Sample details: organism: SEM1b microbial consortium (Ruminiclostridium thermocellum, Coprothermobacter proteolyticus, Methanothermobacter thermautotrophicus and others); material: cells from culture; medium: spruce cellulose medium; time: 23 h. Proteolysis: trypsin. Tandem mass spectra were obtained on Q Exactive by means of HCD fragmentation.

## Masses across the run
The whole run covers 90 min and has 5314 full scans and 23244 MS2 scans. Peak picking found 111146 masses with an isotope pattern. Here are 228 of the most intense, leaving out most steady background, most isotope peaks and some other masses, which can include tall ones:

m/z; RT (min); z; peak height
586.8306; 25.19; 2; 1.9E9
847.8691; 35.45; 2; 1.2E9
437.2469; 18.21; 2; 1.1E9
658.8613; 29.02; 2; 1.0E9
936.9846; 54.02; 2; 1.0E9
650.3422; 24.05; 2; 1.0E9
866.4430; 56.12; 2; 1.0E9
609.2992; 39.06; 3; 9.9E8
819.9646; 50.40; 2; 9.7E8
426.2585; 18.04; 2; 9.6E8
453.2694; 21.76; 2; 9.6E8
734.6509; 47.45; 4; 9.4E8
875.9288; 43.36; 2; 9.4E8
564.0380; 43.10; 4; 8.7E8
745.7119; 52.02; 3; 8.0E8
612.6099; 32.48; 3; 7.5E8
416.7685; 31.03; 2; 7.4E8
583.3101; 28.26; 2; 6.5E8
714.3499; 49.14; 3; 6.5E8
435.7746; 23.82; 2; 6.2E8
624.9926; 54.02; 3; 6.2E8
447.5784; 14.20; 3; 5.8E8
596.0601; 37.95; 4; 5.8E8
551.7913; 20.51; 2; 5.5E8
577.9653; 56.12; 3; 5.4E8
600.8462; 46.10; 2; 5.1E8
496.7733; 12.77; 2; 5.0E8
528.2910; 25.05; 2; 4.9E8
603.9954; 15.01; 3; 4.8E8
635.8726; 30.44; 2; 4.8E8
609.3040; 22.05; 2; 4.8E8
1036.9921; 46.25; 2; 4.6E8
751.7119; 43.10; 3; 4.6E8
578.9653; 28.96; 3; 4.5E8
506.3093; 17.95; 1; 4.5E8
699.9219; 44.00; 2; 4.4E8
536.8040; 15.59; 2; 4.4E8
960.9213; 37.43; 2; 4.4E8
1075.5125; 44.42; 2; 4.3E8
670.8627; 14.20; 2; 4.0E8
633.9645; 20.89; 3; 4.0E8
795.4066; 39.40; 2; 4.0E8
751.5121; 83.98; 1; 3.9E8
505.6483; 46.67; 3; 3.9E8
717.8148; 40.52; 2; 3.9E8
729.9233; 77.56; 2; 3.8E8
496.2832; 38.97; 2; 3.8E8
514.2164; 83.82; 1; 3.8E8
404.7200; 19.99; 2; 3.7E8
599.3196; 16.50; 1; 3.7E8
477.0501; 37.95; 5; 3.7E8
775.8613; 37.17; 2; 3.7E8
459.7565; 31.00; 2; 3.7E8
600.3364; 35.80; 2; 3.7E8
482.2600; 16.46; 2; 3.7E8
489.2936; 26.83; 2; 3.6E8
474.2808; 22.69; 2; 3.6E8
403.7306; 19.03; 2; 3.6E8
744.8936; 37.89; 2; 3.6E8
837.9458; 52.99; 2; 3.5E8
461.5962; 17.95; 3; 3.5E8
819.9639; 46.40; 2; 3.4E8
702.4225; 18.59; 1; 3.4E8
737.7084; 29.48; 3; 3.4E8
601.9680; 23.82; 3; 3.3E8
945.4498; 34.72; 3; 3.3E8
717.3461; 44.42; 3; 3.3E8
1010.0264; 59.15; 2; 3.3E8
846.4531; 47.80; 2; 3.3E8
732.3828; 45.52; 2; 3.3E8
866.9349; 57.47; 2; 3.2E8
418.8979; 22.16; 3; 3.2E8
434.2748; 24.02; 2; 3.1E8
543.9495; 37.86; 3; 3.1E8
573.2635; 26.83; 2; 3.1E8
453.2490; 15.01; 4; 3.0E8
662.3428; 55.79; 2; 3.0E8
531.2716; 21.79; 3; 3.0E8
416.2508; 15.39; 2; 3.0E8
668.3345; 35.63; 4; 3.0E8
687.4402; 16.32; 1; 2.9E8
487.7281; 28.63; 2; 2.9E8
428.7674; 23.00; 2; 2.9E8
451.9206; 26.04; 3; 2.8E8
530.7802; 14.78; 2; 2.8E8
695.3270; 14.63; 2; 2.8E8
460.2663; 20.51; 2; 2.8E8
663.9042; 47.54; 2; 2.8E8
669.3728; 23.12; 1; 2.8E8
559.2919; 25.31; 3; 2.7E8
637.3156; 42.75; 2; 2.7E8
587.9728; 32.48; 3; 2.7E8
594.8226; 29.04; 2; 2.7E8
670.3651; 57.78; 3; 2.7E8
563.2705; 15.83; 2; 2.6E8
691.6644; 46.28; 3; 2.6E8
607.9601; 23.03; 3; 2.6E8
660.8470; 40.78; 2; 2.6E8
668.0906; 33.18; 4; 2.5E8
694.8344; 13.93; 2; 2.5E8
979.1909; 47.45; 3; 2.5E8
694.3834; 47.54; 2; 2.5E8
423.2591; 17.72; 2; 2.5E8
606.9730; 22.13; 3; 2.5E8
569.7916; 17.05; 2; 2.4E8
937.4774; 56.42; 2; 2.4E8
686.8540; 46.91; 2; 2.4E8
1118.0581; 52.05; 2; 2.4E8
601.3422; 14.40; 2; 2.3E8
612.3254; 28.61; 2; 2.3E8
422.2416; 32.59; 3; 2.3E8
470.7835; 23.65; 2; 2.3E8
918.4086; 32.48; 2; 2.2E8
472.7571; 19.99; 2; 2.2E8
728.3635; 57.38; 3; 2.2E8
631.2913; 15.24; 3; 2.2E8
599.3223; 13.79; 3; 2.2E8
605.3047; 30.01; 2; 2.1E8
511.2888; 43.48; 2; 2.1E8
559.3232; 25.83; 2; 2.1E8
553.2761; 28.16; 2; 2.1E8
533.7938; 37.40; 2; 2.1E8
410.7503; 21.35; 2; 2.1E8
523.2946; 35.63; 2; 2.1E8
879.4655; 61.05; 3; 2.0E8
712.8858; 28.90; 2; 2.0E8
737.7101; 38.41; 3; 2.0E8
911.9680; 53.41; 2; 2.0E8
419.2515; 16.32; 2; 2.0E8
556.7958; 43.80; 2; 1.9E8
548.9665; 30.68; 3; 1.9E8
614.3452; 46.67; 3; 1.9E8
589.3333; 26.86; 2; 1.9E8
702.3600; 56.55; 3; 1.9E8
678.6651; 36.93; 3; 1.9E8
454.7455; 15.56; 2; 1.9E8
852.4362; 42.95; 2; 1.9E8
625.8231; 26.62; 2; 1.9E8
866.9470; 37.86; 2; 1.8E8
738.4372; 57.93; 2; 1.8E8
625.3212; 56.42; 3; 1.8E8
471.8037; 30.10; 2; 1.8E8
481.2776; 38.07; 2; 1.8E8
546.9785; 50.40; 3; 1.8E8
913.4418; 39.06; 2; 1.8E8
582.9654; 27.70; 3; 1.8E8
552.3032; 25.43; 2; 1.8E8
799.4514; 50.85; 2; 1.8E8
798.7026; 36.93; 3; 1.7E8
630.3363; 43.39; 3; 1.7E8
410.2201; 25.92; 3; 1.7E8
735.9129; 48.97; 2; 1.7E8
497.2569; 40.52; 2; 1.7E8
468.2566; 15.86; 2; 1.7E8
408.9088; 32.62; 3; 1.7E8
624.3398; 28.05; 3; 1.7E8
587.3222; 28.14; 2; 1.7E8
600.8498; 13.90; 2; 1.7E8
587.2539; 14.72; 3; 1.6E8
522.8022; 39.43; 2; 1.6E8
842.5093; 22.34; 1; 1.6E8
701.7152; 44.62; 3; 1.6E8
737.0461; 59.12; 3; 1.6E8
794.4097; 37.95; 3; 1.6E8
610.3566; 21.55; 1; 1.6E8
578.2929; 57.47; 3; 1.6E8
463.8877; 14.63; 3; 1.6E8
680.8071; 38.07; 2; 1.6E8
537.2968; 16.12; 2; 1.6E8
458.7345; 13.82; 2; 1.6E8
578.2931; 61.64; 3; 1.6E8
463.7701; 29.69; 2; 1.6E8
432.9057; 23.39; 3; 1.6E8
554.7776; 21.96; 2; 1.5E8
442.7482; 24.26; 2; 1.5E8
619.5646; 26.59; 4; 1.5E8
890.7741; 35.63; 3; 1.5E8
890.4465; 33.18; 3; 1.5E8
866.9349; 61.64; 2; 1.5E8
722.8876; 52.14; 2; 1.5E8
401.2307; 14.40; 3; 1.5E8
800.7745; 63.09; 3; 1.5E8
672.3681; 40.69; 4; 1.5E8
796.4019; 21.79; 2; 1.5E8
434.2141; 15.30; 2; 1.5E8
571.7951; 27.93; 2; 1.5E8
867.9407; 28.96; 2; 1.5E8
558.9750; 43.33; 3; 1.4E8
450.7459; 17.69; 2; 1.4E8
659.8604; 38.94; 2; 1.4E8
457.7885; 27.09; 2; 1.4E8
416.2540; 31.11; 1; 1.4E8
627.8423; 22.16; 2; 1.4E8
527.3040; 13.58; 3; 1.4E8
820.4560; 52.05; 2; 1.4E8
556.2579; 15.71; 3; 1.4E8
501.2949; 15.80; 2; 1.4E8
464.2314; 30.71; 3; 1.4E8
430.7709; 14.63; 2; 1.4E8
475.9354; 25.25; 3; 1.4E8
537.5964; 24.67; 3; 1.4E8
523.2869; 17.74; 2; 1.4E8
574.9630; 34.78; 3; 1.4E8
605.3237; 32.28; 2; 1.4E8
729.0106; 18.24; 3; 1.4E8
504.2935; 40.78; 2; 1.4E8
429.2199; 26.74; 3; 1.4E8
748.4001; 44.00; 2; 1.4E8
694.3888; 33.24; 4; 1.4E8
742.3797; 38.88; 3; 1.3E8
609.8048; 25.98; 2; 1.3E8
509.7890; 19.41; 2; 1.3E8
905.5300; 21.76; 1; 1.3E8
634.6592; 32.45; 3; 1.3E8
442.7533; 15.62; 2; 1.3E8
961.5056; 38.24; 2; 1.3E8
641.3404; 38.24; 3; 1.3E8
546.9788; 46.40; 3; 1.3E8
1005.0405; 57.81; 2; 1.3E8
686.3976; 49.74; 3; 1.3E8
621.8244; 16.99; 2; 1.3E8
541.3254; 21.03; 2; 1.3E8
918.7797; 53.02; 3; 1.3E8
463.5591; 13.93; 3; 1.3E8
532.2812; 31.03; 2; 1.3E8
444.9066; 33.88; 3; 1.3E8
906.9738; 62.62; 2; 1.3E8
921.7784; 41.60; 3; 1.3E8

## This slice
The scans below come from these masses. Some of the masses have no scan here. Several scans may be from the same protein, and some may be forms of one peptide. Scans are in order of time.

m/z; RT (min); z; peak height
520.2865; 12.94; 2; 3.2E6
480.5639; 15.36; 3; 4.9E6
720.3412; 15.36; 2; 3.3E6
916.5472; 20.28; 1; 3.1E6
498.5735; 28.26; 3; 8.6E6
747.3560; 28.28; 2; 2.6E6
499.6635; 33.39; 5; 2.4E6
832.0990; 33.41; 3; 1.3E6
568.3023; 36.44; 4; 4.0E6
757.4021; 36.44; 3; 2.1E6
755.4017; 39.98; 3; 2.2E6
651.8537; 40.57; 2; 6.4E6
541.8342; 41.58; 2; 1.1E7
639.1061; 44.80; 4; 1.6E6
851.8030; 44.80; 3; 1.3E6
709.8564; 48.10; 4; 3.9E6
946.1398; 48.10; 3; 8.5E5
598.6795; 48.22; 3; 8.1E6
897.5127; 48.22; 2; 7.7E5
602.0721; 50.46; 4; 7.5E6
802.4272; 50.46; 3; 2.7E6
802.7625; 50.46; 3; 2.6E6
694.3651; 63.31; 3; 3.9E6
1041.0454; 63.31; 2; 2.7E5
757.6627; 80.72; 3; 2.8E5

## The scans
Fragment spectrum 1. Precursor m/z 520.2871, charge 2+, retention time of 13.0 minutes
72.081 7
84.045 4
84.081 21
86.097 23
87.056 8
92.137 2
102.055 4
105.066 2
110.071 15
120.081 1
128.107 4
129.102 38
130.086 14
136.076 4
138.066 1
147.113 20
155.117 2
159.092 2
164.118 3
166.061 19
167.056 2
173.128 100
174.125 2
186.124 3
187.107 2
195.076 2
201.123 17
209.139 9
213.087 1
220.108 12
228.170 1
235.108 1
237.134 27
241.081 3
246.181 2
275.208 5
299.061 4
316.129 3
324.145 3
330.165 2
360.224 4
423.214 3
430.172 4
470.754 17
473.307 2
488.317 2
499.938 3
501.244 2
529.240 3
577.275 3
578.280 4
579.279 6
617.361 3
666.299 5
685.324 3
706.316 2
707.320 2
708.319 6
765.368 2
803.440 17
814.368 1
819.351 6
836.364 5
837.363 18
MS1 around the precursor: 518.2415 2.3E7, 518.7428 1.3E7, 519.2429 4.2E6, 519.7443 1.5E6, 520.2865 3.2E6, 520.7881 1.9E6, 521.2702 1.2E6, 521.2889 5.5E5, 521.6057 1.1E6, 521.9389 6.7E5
Proposed peptide: VHWENVKK
Confidence in the match: 0.99
Protein: Uncharacterized conserved protein UCP033563 (Cthe_3196, A3DKB2, Acetivibrio thermocellus)
Interpreted peaks:
72.081  immonium V
84.045  immonium E-H2O
84.081  immonium K-NH3
87.056  immonium N
102.055  immonium E
110.071  immonium H
129.102  y1-H2O
130.086  y1-NH3
147.113  y1
159.092  immonium W
209.139  a2
237.134  b2
275.208  y2
423.214  b3
430.172  internal WEN
470.754  y7++
488.317  y4
529.240  internal WENV
617.361  y5
666.299  b5
765.368  b6
803.440  y6

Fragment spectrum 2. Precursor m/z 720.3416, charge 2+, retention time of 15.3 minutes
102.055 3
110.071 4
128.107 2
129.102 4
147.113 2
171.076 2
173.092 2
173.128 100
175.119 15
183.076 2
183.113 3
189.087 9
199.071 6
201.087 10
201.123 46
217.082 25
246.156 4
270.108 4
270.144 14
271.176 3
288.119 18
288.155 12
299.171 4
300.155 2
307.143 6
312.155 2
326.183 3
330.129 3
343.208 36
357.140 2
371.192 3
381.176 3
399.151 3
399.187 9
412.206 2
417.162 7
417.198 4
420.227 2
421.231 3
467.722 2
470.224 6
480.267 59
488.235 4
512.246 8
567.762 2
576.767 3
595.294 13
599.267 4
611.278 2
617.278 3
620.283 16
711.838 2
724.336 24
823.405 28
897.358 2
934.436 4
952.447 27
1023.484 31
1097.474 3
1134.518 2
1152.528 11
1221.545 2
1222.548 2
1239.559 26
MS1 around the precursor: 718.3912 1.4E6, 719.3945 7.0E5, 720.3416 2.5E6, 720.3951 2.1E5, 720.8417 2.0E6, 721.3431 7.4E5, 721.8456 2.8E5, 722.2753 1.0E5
Proposed peptide: SLSEAEVEDHPAR
Confidence in the match: 0.99
Protein: Uncharacterized conserved protein UCP033563 (Cthe_3196, A3DKB2, Acetivibrio thermocellus)
Interpreted peaks:
102.055  immonium E
110.071  immonium H
173.092  internal EA-CO
173.128  a2
175.119  y1
183.076  internal EA-H2O
183.113  b2-H2O
189.087  internal SE-CO
199.071  internal SE-H2O
201.087  internal EA
201.123  b2
217.082  internal SE
246.156  y2
270.108  internal SEA-H2O
270.144  b3-H2O
288.119  internal SEA
288.155  b3
300.155  internal AEV
326.183  y3-NH3
330.129  internal EAE
343.208  y3
399.187  b4-H2O
412.206  y7++
417.162  internal SEAE
417.198  b4
467.722  y8-H2O++
470.224  b5-H2O
480.267  y4
488.235  b5
512.246  y9++
567.762  y10-H2O++
576.767  y10++
595.294  y5
599.267  b6-H2O
611.278  y11-H2O++
617.278  b6
620.283  y11++
724.336  y6
823.405  y7
934.436  y8-H2O
952.447  y8
1023.484  y9
1097.474  b10
1134.518  y10-H2O
1152.528  y10
1221.545  y11-H2O
1222.548  y11-H2O M+1
1239.559  y11

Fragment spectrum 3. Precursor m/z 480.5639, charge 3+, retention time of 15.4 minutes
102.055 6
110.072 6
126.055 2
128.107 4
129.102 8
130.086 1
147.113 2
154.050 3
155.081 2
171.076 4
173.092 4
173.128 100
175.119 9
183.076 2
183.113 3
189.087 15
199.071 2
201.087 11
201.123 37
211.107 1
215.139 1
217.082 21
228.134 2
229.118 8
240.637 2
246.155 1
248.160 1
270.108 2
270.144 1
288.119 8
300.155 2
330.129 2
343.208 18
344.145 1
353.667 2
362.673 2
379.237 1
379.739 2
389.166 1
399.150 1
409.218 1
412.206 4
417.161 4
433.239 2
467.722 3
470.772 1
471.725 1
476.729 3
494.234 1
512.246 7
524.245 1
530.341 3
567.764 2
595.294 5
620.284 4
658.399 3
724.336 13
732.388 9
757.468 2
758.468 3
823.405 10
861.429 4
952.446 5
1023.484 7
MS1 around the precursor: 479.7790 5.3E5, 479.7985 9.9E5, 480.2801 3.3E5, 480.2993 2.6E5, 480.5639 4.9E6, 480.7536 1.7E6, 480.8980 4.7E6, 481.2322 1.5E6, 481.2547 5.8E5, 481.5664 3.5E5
Same neutral mass as scan 2, in a different charge state and at about the same time. Shared peaks include that scan's y5, y6, y7, y7++, y8, y9, y9++ and y11++.
Proposed peptide: SLSEAEVEDHPAR
Confidence in the match: 0.99
Protein: Uncharacterized conserved protein UCP033563 (Cthe_3196, A3DKB2, Acetivibrio thermocellus)
Interpreted peaks:
102.055  immonium E
110.072  immonium H
173.092  internal EA-CO
173.128  a2
175.119  y1
183.076  internal EA-H2O
183.113  b2-H2O
189.087  internal SE-CO
199.071  internal SE-H2O
201.087  internal EA
201.123  b2
211.107  internal EV-H2O
217.082  internal SE
229.118  internal EV
240.637  y4++
246.155  y2
270.108  internal SEA-H2O
270.144  b3-H2O
288.119  internal SEA
300.155  internal AEV
330.129  internal EAE
343.208  y3
344.145  internal VED
353.667  y6-H2O++
362.673  y6++
412.206  y7++
417.161  internal SEAE
467.722  y8-H2O++
476.729  y8++
512.246  y9++
567.764  y10-H2O++
595.294  y5
620.284  y11++
724.336  y6
823.405  y7
952.446  y8
1023.484  y9

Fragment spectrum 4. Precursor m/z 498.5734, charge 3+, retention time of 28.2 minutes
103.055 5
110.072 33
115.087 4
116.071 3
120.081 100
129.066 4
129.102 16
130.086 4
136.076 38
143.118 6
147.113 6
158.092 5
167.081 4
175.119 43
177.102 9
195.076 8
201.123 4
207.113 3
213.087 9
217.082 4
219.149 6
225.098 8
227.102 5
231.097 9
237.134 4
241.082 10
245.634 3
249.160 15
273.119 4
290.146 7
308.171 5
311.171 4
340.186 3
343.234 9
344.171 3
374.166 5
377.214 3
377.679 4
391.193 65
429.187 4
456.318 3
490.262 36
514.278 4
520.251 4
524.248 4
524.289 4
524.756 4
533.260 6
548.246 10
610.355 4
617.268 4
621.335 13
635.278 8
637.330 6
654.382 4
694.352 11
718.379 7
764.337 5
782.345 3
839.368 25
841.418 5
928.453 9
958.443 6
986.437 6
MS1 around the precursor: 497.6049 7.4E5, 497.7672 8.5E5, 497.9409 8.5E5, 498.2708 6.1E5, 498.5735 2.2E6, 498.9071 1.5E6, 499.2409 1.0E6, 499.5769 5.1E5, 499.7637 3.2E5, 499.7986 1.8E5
Proposed peptide: EEAVHSFGFVTDR
Confidence in the match: 0.99
Protein: Uncharacterized conserved protein UCP033563 (Cthe_3196, A3DKB2, Acetivibrio thermocellus)
Interpreted peaks:
110.072  immonium H
120.081  immonium F
158.092  y1-NH3
175.119  y1
201.123  internal VT
217.082  internal TD
225.098  internal HS
231.097  a2
237.134  internal VH
241.082  b2-H2O
245.634  y4++
273.119  y2-NH3
290.146  y2
308.171  internal AVH
374.166  y3-NH3
391.193  y3
429.187  internal HSFG
490.262  y4
524.248  y9-H2O++
533.260  y9++
548.246  b5-H2O
635.278  b6-H2O
637.330  y5
694.352  y6
782.345  b7-H2O
839.368  b8-H2O
841.418  y7
928.453  y8
986.437  b9-H2O

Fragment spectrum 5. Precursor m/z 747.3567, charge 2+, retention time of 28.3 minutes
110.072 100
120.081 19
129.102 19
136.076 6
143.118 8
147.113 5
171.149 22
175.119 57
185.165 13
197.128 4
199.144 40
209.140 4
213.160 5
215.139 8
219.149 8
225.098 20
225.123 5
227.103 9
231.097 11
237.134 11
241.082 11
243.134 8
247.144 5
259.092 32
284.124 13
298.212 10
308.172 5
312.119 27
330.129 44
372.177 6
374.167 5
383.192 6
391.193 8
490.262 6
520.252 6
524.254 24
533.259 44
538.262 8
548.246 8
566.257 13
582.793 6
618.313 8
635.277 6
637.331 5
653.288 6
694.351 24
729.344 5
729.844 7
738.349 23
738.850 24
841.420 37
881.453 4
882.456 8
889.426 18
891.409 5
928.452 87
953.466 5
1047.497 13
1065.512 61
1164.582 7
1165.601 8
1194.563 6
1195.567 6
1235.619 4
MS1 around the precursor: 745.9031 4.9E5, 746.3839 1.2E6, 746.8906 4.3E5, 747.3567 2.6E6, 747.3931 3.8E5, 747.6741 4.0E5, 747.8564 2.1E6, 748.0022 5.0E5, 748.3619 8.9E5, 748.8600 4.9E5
The same neutral mass as scan 4, in a different charge state and at about the same time. Shared peaks include scan 4's y1, y3, y4, y5, y6, y7, y8 and y9++.
Proposed peptide: EEAVHSFGFVTDR
Confidence in the match: 0.99
Protein: Uncharacterized conserved protein UCP033563 (Cthe_3196, A3DKB2, Acetivibrio thermocellus)
Interpreted peaks:
110.072  immonium H
120.081  immonium F
175.119  y1
209.140  internal VH-CO
219.149  internal FV-CO
225.098  internal HS
231.097  a2
237.134  internal VH
241.082  b2-H2O
247.144  internal FV
259.092  b2
308.172  internal AVH
312.119  b3-H2O
330.129  b3
374.167  y3-NH3
391.193  y3
490.262  y4
524.254  y9-H2O++
533.259  y9++
538.262  a5
548.246  b5-H2O
566.257  b5
582.793  y10++
618.313  y11++
635.277  b6-H2O
637.331  y5
653.288  b6
694.351  y6
738.349  p-H2O++
738.850  p-H2O++ M+1
841.420  y7
928.452  y8
1047.497  y9-H2O
1065.512  y9
1164.582  y10
1235.619  y11

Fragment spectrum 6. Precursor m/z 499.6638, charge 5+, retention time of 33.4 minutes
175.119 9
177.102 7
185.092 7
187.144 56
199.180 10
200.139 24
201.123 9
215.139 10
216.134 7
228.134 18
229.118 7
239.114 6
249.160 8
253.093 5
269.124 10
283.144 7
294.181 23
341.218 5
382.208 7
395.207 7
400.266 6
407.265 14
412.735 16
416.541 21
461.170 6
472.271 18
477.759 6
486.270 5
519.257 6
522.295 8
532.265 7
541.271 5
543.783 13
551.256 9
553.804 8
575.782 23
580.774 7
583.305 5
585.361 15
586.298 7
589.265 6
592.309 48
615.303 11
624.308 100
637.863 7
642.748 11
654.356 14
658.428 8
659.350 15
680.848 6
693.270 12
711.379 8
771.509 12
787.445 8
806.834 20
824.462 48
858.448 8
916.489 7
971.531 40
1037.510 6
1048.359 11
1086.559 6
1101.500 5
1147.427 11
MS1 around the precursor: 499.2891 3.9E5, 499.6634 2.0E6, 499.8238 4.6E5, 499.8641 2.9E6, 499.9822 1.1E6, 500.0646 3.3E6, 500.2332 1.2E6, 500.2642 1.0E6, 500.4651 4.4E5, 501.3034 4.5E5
Proposed peptide: LGSKPGNIGFYLPSM[Oxidation]EKHDLFK
Confidence in the match: 0.99
Protein: Uncharacterized conserved protein UCP033563 (Cthe_3196, A3DKB2, Acetivibrio thermocellus)
Interpreted peaks:
185.092  internal PS
200.139  internal NI-CO
201.123  internal DL-CO
216.134  internal SK
228.134  internal NI
229.118  internal DL
253.093  internal HD
269.124  internal PGN
294.181  y2
382.208  internal PGNI
407.265  y3
412.735  b9++
416.541  y10+++
461.170  internal PSM[Oxidation]E
477.759  b10-NH3++
486.270  b10++
522.295  y4
532.265  y8++
543.783  y9-CH4SO++
575.782  y9++
586.298  internal PGNIGF
589.265  internal PSM[Oxidation]EK
592.309  y10-CH4SO++
615.303  y10-H2O++
624.308  y10++
654.356  b7
659.350  y5
680.848  y11++
787.445  y6
824.462  b9
916.489  y7
971.531  b10
1086.559  y9-CH4SO

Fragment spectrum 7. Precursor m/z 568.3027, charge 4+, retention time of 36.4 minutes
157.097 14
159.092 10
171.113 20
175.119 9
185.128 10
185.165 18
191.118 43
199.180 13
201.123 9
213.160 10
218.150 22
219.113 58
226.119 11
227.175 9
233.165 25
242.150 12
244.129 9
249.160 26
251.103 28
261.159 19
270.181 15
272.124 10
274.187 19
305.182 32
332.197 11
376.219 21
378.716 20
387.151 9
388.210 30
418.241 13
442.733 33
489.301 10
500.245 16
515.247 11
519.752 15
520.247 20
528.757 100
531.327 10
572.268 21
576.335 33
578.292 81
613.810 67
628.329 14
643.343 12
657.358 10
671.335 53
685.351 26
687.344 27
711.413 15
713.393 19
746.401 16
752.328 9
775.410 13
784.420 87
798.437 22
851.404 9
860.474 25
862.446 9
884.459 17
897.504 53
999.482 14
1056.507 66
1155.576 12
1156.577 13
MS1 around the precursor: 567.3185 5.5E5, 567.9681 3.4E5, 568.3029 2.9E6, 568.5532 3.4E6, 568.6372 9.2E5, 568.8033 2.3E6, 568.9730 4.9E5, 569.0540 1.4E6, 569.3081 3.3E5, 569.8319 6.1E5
Proposed peptide: VGDDKGVLLFAVGDGNHSLASAK
Confidence in the match: 0.99
Protein: Uncharacterized conserved protein UCP033563 (Cthe_3196, A3DKB2, Acetivibrio thermocellus)
Interpreted peaks:
157.097  b2
171.113  internal AV
185.128  internal LA
185.165  internal VL-CO
191.118  internal FA-CO
199.180  internal LL-CO
201.123  y2-NH3
213.160  internal VL
218.150  y2
219.113  internal FA
227.175  internal LL
233.165  internal LF-CO
244.129  a3
261.159  internal LF
270.181  internal GVL
272.124  b3
305.182  y3
332.197  internal LFA
376.219  y4
387.151  b4
442.733  y9++
489.301  y5
500.245  y10++
515.247  b5
519.752  y11-H2O++
520.247  y11-NH3++
528.757  y11++
572.268  b6
576.335  y6
578.292  y12++
613.810  y13++
643.343  a7
671.335  b7
685.351  b14-NH3++
687.344  y14++
713.393  y7
784.420  b8
884.459  y9
897.504  b9
999.482  y10
1056.507  y11
1155.576  y12
1156.577  y12 M+1

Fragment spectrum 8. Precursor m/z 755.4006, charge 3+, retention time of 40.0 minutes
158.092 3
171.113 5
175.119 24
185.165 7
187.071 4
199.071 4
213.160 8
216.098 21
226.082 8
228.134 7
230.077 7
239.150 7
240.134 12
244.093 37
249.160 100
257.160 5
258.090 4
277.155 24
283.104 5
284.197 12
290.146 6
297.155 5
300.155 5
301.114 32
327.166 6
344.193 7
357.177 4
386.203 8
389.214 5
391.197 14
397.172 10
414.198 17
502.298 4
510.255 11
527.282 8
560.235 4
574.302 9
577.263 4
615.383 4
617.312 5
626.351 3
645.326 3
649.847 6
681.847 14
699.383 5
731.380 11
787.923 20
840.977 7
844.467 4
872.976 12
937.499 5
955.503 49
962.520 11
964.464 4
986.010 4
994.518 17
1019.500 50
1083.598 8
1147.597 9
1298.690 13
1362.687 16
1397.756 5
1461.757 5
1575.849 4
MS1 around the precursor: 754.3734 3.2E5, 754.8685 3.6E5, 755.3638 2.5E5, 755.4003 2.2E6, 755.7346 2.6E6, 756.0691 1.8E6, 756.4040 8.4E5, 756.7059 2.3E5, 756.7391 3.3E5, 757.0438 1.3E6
Proposed peptide: YINEGILVSQKPC[Carbamidomethyl]M[Oxidation]LLVDR
Confidence in the match: 0.99
Protein: Uncharacterized conserved protein UCP033563 (Cthe_3196, A3DKB2, Acetivibrio thermocellus)
Interpreted peaks:
158.092  y1-NH3
171.113  internal GI
175.119  y1
185.165  internal LV-CO
187.071  internal EG
213.160  internal LV
216.098  internal SQ
226.082  internal NE-H2O
228.134  internal IN
244.093  internal NE
249.160  a2
257.160  internal QK
258.090  internal PC[Carbamidomethyl]
277.155  b2
283.104  internal NEG-H2O
284.197  internal GIL
290.146  y2
300.155  internal EGI
301.114  internal NEG
344.193  internal SQK
357.177  internal INE
389.214  y3
391.197  b3
414.198  internal INEG
502.298  y4
510.255  y8++
560.235  b5-NH3
574.302  y9++
577.263  b5
615.383  y5
649.847  y11-CH4SO++
681.847  y11++
699.383  y12-CH4SO++
731.380  y12++
787.923  y13++
840.977  y15-CH4SO++
844.467  y14++
872.976  y15++
937.499  y16++
955.503  y8-CH4SO
962.520  y17-CH4SO++
986.010  y17-NH3++
994.518  y17++
1019.500  y8
1083.598  y9-CH4SO
1147.597  y9
1298.690  y11-CH4SO
1362.687  y11
1397.756  y12-CH4SO
1461.757  y12

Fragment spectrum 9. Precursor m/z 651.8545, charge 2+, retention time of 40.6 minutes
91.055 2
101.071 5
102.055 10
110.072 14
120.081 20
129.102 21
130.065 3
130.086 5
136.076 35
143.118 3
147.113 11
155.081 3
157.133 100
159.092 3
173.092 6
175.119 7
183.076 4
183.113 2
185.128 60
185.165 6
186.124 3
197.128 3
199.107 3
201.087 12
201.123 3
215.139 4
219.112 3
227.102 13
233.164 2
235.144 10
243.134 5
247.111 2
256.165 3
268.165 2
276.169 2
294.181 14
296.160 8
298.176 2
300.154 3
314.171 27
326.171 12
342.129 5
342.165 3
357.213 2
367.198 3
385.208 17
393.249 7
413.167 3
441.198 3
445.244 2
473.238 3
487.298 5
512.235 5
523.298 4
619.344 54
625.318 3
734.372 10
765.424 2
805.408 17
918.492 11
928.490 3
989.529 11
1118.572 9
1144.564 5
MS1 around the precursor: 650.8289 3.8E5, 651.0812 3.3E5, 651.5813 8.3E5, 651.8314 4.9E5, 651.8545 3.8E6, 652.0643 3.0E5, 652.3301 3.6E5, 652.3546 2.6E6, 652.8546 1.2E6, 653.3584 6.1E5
Proposed peptide: AIEALADPEVFK
Confidence in the match: 0.99
Protein: Uncharacterized conserved protein UCP033563 (Cthe_3196, A3DKB2, Acetivibrio thermocellus)
Interpreted peaks:
102.055  immonium E
120.081  immonium F
129.102  y1-H2O
130.086  y1-NH3
147.113  y1
157.133  a2
173.092  internal EA-CO
183.076  internal EA-H2O
185.128  b2
199.107  internal PE-CO
201.087  internal EA
215.139  internal IE-CO
227.102  internal PE
243.134  internal IE
256.165  internal ALA
276.169  y2-H2O
294.181  y2
296.160  b3-H2O
300.154  internal LAD
314.171  b3
326.171  internal PEV
342.129  internal DPE
357.213  a4
367.198  b4-H2O
385.208  b4
393.249  y3
413.167  internal ADPE
441.198  internal DPEV
473.238  internal PEVF
619.344  y5
734.372  y6
805.408  y7
918.492  y8
989.529  y9
1118.572  y10

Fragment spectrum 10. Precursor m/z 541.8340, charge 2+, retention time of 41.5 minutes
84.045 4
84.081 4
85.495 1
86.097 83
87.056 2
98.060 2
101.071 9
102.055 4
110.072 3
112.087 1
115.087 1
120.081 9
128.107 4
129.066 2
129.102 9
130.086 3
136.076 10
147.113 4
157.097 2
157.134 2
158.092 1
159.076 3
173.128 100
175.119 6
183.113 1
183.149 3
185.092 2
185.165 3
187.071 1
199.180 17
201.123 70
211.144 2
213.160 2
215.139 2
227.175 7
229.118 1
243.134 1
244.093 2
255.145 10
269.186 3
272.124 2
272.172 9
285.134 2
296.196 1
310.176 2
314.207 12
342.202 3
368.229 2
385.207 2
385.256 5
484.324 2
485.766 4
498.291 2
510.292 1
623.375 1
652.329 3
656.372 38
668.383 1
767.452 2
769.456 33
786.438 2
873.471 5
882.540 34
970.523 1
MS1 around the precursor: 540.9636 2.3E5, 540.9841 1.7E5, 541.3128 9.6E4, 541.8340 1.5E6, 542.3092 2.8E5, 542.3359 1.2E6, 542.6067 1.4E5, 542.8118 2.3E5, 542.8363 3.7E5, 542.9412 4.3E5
Proposed peptide: TVILDGVLPR
Confidence in the match: 0.99
Protein: Uncharacterized conserved protein UCP033563 (Cthe_3196, A3DKB2, Acetivibrio thermocellus)
Interpreted peaks:
86.097  immonium L/I
112.087  immonium R-NH3
129.102  internal GV-CO
157.097  internal GV
158.092  y1-NH3
173.128  a2
175.119  y1
183.113  b2-H2O
183.149  internal LP-CO
185.165  internal VI-CO
199.180  internal IL-CO
201.123  b2
211.144  internal LP
213.160  internal VI
227.175  internal IL
229.118  internal LD
255.145  y2-NH3
272.124  internal DGV
272.172  y2
296.196  b3-H2O
314.207  b3
342.202  internal ILD
368.229  y3-NH3
385.207  internal LDGV
385.256  y3
484.324  y4
656.372  y6
769.456  y7
882.540  y8

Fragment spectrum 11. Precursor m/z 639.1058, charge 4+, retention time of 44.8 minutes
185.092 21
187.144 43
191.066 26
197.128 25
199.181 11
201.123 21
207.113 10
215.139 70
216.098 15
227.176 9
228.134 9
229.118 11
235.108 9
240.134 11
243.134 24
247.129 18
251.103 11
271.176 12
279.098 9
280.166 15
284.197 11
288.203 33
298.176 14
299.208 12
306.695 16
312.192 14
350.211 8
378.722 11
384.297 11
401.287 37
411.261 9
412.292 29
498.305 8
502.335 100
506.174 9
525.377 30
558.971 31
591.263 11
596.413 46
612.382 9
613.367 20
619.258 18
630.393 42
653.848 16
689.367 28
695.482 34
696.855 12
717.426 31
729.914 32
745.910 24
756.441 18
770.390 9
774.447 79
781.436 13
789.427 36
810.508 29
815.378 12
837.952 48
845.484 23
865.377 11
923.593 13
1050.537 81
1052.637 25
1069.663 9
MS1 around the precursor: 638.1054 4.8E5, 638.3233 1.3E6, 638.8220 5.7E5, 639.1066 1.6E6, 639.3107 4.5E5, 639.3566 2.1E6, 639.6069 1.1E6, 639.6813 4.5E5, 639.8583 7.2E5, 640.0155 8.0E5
Proposed peptide: KGLILAVDLEKYDYSAGSQTLIR
Confidence in the match: 0.99
Protein: Uncharacterized conserved protein UCP033563 (Cthe_3196, A3DKB2, Acetivibrio thermocellus)
Interpreted peaks:
187.144  internal TL-CO
197.128  internal TL-H2O
199.181  internal LI-CO
201.123  internal DL-CO
215.139  internal TL
216.098  internal SQ
227.176  internal LI
229.118  internal DL
243.134  internal LE
251.103  internal YS
271.176  y2-NH3
279.098  internal YD
284.197  internal GLI
288.203  y2
299.208  b3
306.695  y5-H2O++
350.211  y6-H2O++
378.722  y7-H2O++
384.297  a4
401.287  y3
412.292  b4
502.335  y4
525.377  b5
596.413  b6
612.382  y5-H2O
613.367  y5-NH3
630.393  y5
695.482  b7
717.426  y6
729.914  b13++
756.441  y7-H2O
774.447  y7
810.508  b8
845.484  y8
923.593  b9
1052.637  b10

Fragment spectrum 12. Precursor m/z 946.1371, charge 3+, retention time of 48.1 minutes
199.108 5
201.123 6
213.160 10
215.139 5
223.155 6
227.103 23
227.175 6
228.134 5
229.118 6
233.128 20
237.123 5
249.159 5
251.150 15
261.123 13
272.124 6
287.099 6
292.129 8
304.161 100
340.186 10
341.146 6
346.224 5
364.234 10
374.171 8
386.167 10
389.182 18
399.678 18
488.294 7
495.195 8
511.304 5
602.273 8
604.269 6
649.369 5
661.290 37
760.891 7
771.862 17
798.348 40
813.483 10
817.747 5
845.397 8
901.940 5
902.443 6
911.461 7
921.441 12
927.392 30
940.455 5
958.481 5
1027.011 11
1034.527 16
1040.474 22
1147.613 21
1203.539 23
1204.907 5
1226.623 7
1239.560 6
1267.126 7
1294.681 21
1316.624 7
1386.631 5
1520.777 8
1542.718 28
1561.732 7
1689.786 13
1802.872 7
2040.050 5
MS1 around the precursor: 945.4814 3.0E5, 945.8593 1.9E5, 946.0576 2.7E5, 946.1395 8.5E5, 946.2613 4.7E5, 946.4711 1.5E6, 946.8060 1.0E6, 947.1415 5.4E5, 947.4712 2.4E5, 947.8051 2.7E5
Proposed peptide: VGDNPSTLHLIFPEIYLEHGNADER
Confidence in the match: 0.99
Protein: Uncharacterized conserved protein UCP033563 (Cthe_3196, A3DKB2, Acetivibrio thermocellus)
Interpreted peaks:
199.108  internal PE-CO
215.139  internal TL
223.155  internal LH-CO
227.103  internal PE
227.175  internal LI
251.150  internal LH
272.124  b3
287.099  internal GDN
304.161  y2
340.186  internal PEI
364.234  internal LHL
374.171  internal FPE
386.167  b4
399.678  y7++
511.304  internal HLIF
602.273  y10++
604.269  y5
649.369  internal PSTLHL
661.290  y6
760.891  b14++
771.862  y13++
798.348  y7
845.397  y14++
901.940  y15++
902.443  y15++ M+1
921.441  b9
927.392  y8
940.455  p-NH3+++
958.481  y16++
1027.011  y17++
1034.527  b10
1040.474  y9
1147.613  b11
1203.539  y10
1267.126  b23++
1294.681  b12
1316.624  y11
1520.777  b14
1542.718  y13
1689.786  y14
1802.872  y15

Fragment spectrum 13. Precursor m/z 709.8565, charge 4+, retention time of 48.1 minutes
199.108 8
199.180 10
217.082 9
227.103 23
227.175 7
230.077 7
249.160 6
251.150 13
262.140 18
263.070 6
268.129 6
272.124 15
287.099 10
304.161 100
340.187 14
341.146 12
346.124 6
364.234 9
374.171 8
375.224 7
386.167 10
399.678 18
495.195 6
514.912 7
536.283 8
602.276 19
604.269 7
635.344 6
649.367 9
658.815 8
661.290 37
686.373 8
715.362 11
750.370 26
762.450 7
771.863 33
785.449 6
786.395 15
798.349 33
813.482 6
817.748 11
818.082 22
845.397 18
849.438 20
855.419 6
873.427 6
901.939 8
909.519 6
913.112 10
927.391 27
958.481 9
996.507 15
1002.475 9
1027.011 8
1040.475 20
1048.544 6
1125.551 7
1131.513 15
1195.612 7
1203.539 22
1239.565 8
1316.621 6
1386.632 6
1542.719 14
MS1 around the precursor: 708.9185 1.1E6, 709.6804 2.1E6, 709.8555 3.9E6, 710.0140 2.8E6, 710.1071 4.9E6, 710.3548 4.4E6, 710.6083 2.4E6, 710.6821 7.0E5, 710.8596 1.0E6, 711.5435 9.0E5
The same neutral mass as scan 12, in a different charge state and at about the same time. Shared peaks include scan 12's y10++, y11, y13, y13++, y14++, y15++, y16++ and y17++.
Proposed peptide: VGDNPSTLHLIFPEIYLEHGNADER
Confidence in the match: 0.99
Protein: Uncharacterized conserved protein UCP033563 (Cthe_3196, A3DKB2, Acetivibrio thermocellus)
Interpreted peaks:
199.108  internal PE-CO
199.180  internal LI-CO
227.103  internal PE
227.175  internal LI
230.077  internal DN
251.150  internal LH
272.124  b3
287.099  internal GDN
304.161  y2
340.187  internal PEI
364.234  internal LHL
374.171  internal FPE
386.167  b4
399.678  y7++
514.912  y13+++
536.283  internal PSTLH
602.276  y10++
604.269  y5
649.367  internal PSTLHL
658.815  y11++
661.290  y6
771.863  y13++
798.349  y7
817.748  y21+++
818.082  y21+++ M+1
845.397  y14++
901.939  y15++
913.112  y24+++
927.391  y8
958.481  y16++
1027.011  y17++
1040.475  y9
1203.539  y10
1316.621  y11
1542.719  y13

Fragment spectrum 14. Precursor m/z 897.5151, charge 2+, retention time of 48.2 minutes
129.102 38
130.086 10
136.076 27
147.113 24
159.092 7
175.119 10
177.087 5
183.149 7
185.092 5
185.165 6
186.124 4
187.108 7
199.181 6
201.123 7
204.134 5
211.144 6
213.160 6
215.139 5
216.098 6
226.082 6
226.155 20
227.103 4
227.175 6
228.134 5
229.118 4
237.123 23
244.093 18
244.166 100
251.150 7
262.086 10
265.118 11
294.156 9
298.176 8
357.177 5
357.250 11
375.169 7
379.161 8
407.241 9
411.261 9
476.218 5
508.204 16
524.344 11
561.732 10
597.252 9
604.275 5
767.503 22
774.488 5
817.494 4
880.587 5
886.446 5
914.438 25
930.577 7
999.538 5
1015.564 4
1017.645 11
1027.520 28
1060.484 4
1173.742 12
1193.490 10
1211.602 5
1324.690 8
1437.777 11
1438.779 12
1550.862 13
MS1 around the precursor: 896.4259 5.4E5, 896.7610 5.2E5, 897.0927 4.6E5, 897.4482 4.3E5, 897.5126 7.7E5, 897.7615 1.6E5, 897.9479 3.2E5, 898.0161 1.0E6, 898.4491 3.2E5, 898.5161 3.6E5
Proposed peptide: TYNEIGVHIPSILLPK
Confidence in the match: 0.99
Protein: Uncharacterized conserved protein UCP033563 (Cthe_3196, A3DKB2, Acetivibrio thermocellus)
Interpreted peaks:
129.102  y1-H2O
130.086  y1-NH3
136.076  immonium Y
147.113  y1
183.149  internal IP-CO
185.092  internal PS
199.181  internal IL-CO
201.123  internal SI
211.144  internal IP
216.098  internal NE-CO
226.082  internal NE-H2O
226.155  y2-H2O
227.175  internal IL
237.123  a2
244.093  internal NE
244.166  y2
251.150  internal HI
265.118  b2
294.156  internal GVH
298.176  internal IPS
357.177  internal NEI
357.250  y3
379.161  b3
407.241  internal IGVH
411.261  internal IPSI
508.204  b4
524.344  internal PSILL
767.503  y7
880.587  y8
886.446  a8
914.438  b8
1017.645  y9
1027.520  b9
1173.742  y11
1211.602  b11
1324.690  b12
1437.777  b13
1438.779  b13 M+1
1550.862  b14

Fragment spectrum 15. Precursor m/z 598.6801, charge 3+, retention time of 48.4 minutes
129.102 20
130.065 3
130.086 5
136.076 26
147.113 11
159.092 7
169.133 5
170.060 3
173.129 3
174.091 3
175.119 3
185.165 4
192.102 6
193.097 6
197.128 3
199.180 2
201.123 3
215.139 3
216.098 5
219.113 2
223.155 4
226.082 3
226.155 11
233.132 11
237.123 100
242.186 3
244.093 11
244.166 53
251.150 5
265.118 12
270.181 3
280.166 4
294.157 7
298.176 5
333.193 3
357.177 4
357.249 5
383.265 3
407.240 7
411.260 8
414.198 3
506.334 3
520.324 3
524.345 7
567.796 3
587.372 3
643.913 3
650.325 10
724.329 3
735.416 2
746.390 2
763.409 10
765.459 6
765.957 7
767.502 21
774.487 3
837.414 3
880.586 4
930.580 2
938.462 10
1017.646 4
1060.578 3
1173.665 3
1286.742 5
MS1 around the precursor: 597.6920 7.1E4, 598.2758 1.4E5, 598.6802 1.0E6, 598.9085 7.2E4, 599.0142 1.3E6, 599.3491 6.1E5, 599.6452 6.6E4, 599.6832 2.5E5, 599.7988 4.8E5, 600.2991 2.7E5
Same neutral mass as scan 14, at another charge and at about the same time. The peaks in common include scan 14's b2, y1, y2, y3, y7, y8 and y9.
Proposed peptide: TYNEIGVHIPSILLPK
Confidence in the match: 0.99
Protein: Uncharacterized conserved protein UCP033563 (Cthe_3196, A3DKB2, Acetivibrio thermocellus)
Interpreted peaks:
129.102  y1-H2O
130.086  y1-NH3
136.076  immonium Y
147.113  y1
173.129  internal SI-CO
201.123  internal SI
216.098  internal NE-CO
223.155  internal HI-CO
226.082  internal NE-H2O
226.155  y2-H2O
237.123  a2
244.093  internal NE
244.166  y2
251.150  internal HI
265.118  b2
270.181  internal IGV
280.166  internal IPS-H2O
294.157  internal GVH
298.176  internal IPS
357.177  internal NEI
357.249  y3
407.240  internal IGVH
411.260  internal IPSI
414.198  internal NEIG
524.345  internal PSILL
587.372  y11++
643.913  y12++
765.459  y14++
765.957  y14++ M+1
767.502  y7
880.586  y8
1017.646  y9

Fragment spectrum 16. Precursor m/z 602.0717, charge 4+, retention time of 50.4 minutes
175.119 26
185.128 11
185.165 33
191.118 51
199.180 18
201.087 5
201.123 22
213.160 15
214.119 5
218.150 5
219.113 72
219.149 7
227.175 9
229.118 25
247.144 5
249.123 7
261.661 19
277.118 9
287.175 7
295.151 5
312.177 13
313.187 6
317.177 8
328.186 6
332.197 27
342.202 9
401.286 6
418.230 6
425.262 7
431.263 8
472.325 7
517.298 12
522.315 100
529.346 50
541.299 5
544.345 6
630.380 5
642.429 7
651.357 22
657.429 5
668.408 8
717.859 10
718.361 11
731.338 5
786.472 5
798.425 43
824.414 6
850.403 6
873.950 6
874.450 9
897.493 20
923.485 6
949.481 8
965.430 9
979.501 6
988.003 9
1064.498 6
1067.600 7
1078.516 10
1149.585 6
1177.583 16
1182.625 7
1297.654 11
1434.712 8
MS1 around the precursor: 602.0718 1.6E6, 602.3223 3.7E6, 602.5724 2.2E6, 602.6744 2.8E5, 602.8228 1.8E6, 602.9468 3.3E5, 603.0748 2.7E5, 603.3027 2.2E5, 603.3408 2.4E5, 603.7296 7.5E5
Proposed peptide: FALVEVVNVHDDGIVFEPIHR
Confidence in the match: 0.99
Protein: Uncharacterized conserved protein UCP033563 (Cthe_3196, A3DKB2, Acetivibrio thermocellus)
Interpreted peaks:
175.119  y1
185.128  internal AL
185.165  internal LV-CO
191.118  a2
201.123  internal VE-CO
213.160  internal LV
214.119  internal VN
219.113  b2
219.149  internal VF-CO
229.118  internal VE
247.144  internal VF
249.123  internal FE-CO
261.661  y4++
277.118  internal FE
295.151  y2-NH3
312.177  y2
313.187  internal VVN
317.177  y5-H2O++
328.186  internal VEV
332.197  b3
342.202  internal LVE
425.262  y3
431.263  b4
522.315  y4
651.357  y5
717.859  y12++
718.361  y12++ M+1
798.425  y6
824.414  y14++
873.950  y15++
874.450  y15++ M+1
897.493  y7
923.485  y16++
988.003  y17++
1067.600  y9
1182.625  y10
1297.654  y11
1434.712  y12

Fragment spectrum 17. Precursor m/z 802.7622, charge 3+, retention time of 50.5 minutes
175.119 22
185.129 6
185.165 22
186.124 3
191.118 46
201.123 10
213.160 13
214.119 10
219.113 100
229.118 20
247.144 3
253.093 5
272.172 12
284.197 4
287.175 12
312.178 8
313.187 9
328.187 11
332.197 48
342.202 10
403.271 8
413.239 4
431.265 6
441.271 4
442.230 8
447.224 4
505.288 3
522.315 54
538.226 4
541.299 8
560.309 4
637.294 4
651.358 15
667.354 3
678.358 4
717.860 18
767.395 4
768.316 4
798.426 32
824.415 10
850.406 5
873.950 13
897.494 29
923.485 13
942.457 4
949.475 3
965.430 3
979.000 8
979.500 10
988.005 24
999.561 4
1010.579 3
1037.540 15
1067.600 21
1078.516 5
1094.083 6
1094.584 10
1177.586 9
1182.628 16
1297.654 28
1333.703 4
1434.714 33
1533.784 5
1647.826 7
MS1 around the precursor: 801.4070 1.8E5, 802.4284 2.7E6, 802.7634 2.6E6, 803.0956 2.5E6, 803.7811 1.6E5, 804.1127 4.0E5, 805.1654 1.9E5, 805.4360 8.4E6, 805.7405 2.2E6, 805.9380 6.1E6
Proposed peptide: FALVEVVNVHDDGIVFEPIHR selected as M+1
Confidence in the match: 0.99
Protein: Uncharacterized conserved protein UCP033563 (Cthe_3196, A3DKB2, Acetivibrio thermocellus)
Interpreted peaks:
175.119  y1
185.129  internal AL
185.165  internal LV-CO
186.124  internal VN-CO
191.118  a2
201.123  internal VE-CO
213.160  internal LV
214.119  internal VN
219.113  b2
229.118  internal VE
247.144  internal VF
253.093  internal HD
284.197  internal ALV
312.178  y2
313.187  internal VVN
328.187  internal VEV
332.197  b3
342.202  internal LVE
403.271  a4
413.239  internal ALVE
431.265  b4
441.271  internal LVEV
442.230  internal EVVN
505.288  y4-NH3
522.315  y4
560.309  b5
651.358  y5
717.860  y12++
767.395  y13++
798.426  y6
824.415  y14++
873.950  y15++
897.494  y7
923.485  y16++
979.000  y17-H2O++
979.500  y17-NH3++
988.005  y17++
1010.579  y8
1037.540  y18++
1067.600  y9
1094.083  y19++
1094.584  y19++ M+1
1182.628  y10
1297.654  y11
1434.714  y12
1533.784  y13
1647.826  y14

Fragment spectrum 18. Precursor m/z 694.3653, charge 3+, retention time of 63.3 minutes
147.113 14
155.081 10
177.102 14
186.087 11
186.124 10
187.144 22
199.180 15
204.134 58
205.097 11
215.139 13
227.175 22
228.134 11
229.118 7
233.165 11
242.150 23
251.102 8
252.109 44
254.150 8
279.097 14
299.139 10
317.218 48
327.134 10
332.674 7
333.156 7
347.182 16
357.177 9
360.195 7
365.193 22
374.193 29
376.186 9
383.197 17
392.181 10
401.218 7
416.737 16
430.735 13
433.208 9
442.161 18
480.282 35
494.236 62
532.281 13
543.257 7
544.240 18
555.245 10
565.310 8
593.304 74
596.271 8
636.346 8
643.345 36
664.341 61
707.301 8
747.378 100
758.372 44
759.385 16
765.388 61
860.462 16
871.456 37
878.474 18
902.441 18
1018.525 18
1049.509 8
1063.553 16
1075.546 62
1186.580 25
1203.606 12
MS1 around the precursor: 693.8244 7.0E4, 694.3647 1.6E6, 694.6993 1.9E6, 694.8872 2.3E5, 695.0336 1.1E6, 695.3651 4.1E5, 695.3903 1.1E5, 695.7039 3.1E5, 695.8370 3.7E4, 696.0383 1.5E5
Proposed peptide: HNLEVATLQGFLDYYLGK
Confidence in the match: 0.99
Protein: Uncharacterized conserved protein UCP033563 (Cthe_3196, A3DKB2, Acetivibrio thermocellus)
Interpreted peaks:
147.113  y1
177.102  internal GF-CO
186.087  internal QG
186.124  y2-H2O
187.144  internal TL-CO
204.134  y2
205.097  internal GF
215.139  internal TL
228.134  internal NL
229.118  internal EV
242.150  internal LQ
251.102  internal DY-CO
252.109  b2
279.097  internal DY
299.139  internal YY-CO
317.218  y3
327.134  internal YY
332.674  b6++
333.156  internal QGF
347.182  b3-H2O
357.177  internal NLE
365.193  b3
374.193  b7-H2O++
376.186  internal FLD
383.197  b7++
392.181  internal LDY
430.735  b8-H2O++
433.208  internal GFLD
442.161  internal DYY
480.282  y4
494.236  b4
532.281  b10++
555.245  internal LDYY
565.310  a5
593.304  b5
636.346  a6
643.345  y5
664.341  b6
747.378  b7-H2O
758.372  y6
765.388  b7
860.462  b8-H2O
871.456  y7
878.474  b8
1018.525  y8
1063.553  b10
1075.546  y9
1186.580  y10-NH3
1203.606  y10

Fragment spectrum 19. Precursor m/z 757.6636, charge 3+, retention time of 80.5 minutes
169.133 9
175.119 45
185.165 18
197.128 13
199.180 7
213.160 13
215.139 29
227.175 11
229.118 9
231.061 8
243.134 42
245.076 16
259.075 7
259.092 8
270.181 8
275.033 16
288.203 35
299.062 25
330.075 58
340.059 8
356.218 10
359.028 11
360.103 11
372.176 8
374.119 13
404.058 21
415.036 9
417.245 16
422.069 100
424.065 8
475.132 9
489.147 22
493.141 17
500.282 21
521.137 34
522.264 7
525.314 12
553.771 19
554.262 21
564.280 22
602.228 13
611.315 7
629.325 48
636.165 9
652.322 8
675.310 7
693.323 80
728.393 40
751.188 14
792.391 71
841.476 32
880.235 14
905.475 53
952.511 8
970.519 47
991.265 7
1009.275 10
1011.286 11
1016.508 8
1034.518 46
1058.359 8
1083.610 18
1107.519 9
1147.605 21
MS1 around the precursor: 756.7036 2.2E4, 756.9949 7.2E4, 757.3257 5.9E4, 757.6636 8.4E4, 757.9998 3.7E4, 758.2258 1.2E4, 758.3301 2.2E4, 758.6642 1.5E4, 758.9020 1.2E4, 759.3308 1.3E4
Proposed peptide: unidentified

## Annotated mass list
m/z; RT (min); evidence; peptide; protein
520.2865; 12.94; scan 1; VHWENVKK; Uncharacterized conserved protein UCP033563 (A3DKB2)
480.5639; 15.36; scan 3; SLSEAEVEDHPAR; Uncharacterized conserved protein UCP033563 (A3DKB2)
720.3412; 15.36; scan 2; SLSEAEVEDHPAR; Uncharacterized conserved protein UCP033563 (A3DKB2)
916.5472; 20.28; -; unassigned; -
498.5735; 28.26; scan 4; EEAVHSFGFVTDR; Uncharacterized conserved protein UCP033563 (A3DKB2)
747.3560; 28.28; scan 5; EEAVHSFGFVTDR; Uncharacterized conserved protein UCP033563 (A3DKB2)
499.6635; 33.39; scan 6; LGSKPGNIGFYLPSM[Oxidation]EKHDLFK; Uncharacterized conserved protein UCP033563 (A3DKB2)
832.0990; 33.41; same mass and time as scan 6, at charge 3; LGSKPGNIGFYLPSM[Oxidation]EKHDLFK; Uncharacterized conserved protein UCP033563 (A3DKB2)
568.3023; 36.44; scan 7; VGDDKGVLLFAVGDGNHSLASAK; Uncharacterized conserved protein UCP033563 (A3DKB2)
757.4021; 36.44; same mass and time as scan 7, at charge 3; VGDDKGVLLFAVGDGNHSLASAK; Uncharacterized conserved protein UCP033563 (A3DKB2)
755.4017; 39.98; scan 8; YINEGILVSQKPC[Carbamidomethyl]M[Oxidation]LLVDR; Uncharacterized conserved protein UCP033563 (A3DKB2)
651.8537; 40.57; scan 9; AIEALADPEVFK; Uncharacterized conserved protein UCP033563 (A3DKB2)
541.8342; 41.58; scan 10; TVILDGVLPR; Uncharacterized conserved protein UCP033563 (A3DKB2)
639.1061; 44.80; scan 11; KGLILAVDLEKYDYSAGSQTLIR; Uncharacterized conserved protein UCP033563 (A3DKB2)
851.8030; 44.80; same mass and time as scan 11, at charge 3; KGLILAVDLEKYDYSAGSQTLIR; Uncharacterized conserved protein UCP033563 (A3DKB2)
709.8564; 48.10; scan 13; VGDNPSTLHLIFPEIYLEHGNADER; Uncharacterized conserved protein UCP033563 (A3DKB2)
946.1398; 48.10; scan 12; VGDNPSTLHLIFPEIYLEHGNADER; Uncharacterized conserved protein UCP033563 (A3DKB2)
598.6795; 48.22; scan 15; TYNEIGVHIPSILLPK; Uncharacterized conserved protein UCP033563 (A3DKB2)
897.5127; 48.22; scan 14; TYNEIGVHIPSILLPK; Uncharacterized conserved protein UCP033563 (A3DKB2)
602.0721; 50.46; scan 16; FALVEVVNVHDDGIVFEPIHR; Uncharacterized conserved protein UCP033563 (A3DKB2)
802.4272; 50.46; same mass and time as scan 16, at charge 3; FALVEVVNVHDDGIVFEPIHR; Uncharacterized conserved protein UCP033563 (A3DKB2)
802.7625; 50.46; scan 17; FALVEVVNVHDDGIVFEPIHR selected as M+1; Uncharacterized conserved protein UCP033563 (A3DKB2)
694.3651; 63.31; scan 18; HNLEVATLQGFLDYYLGK; Uncharacterized conserved protein UCP033563 (A3DKB2)
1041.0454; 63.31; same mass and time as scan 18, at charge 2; HNLEVATLQGFLDYYLGK; Uncharacterized conserved protein UCP033563 (A3DKB2)
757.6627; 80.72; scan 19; unassigned; -

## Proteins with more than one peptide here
- Scans 1, 2, 3, 4, 5, 6, 7, 8, 9, 10, 11, 12, 13, 14, 15, 16, 17 and 18: 13 peptides of Uncharacterized conserved protein UCP033563 (Cthe_3196, A3DKB2, Acetivibrio thermocellus). These scans cover residues 6-21, 51-75, 86-104, 113-135, 216-227, 232-296, 340-352, 364-381 and 399-430 of its 453 residues.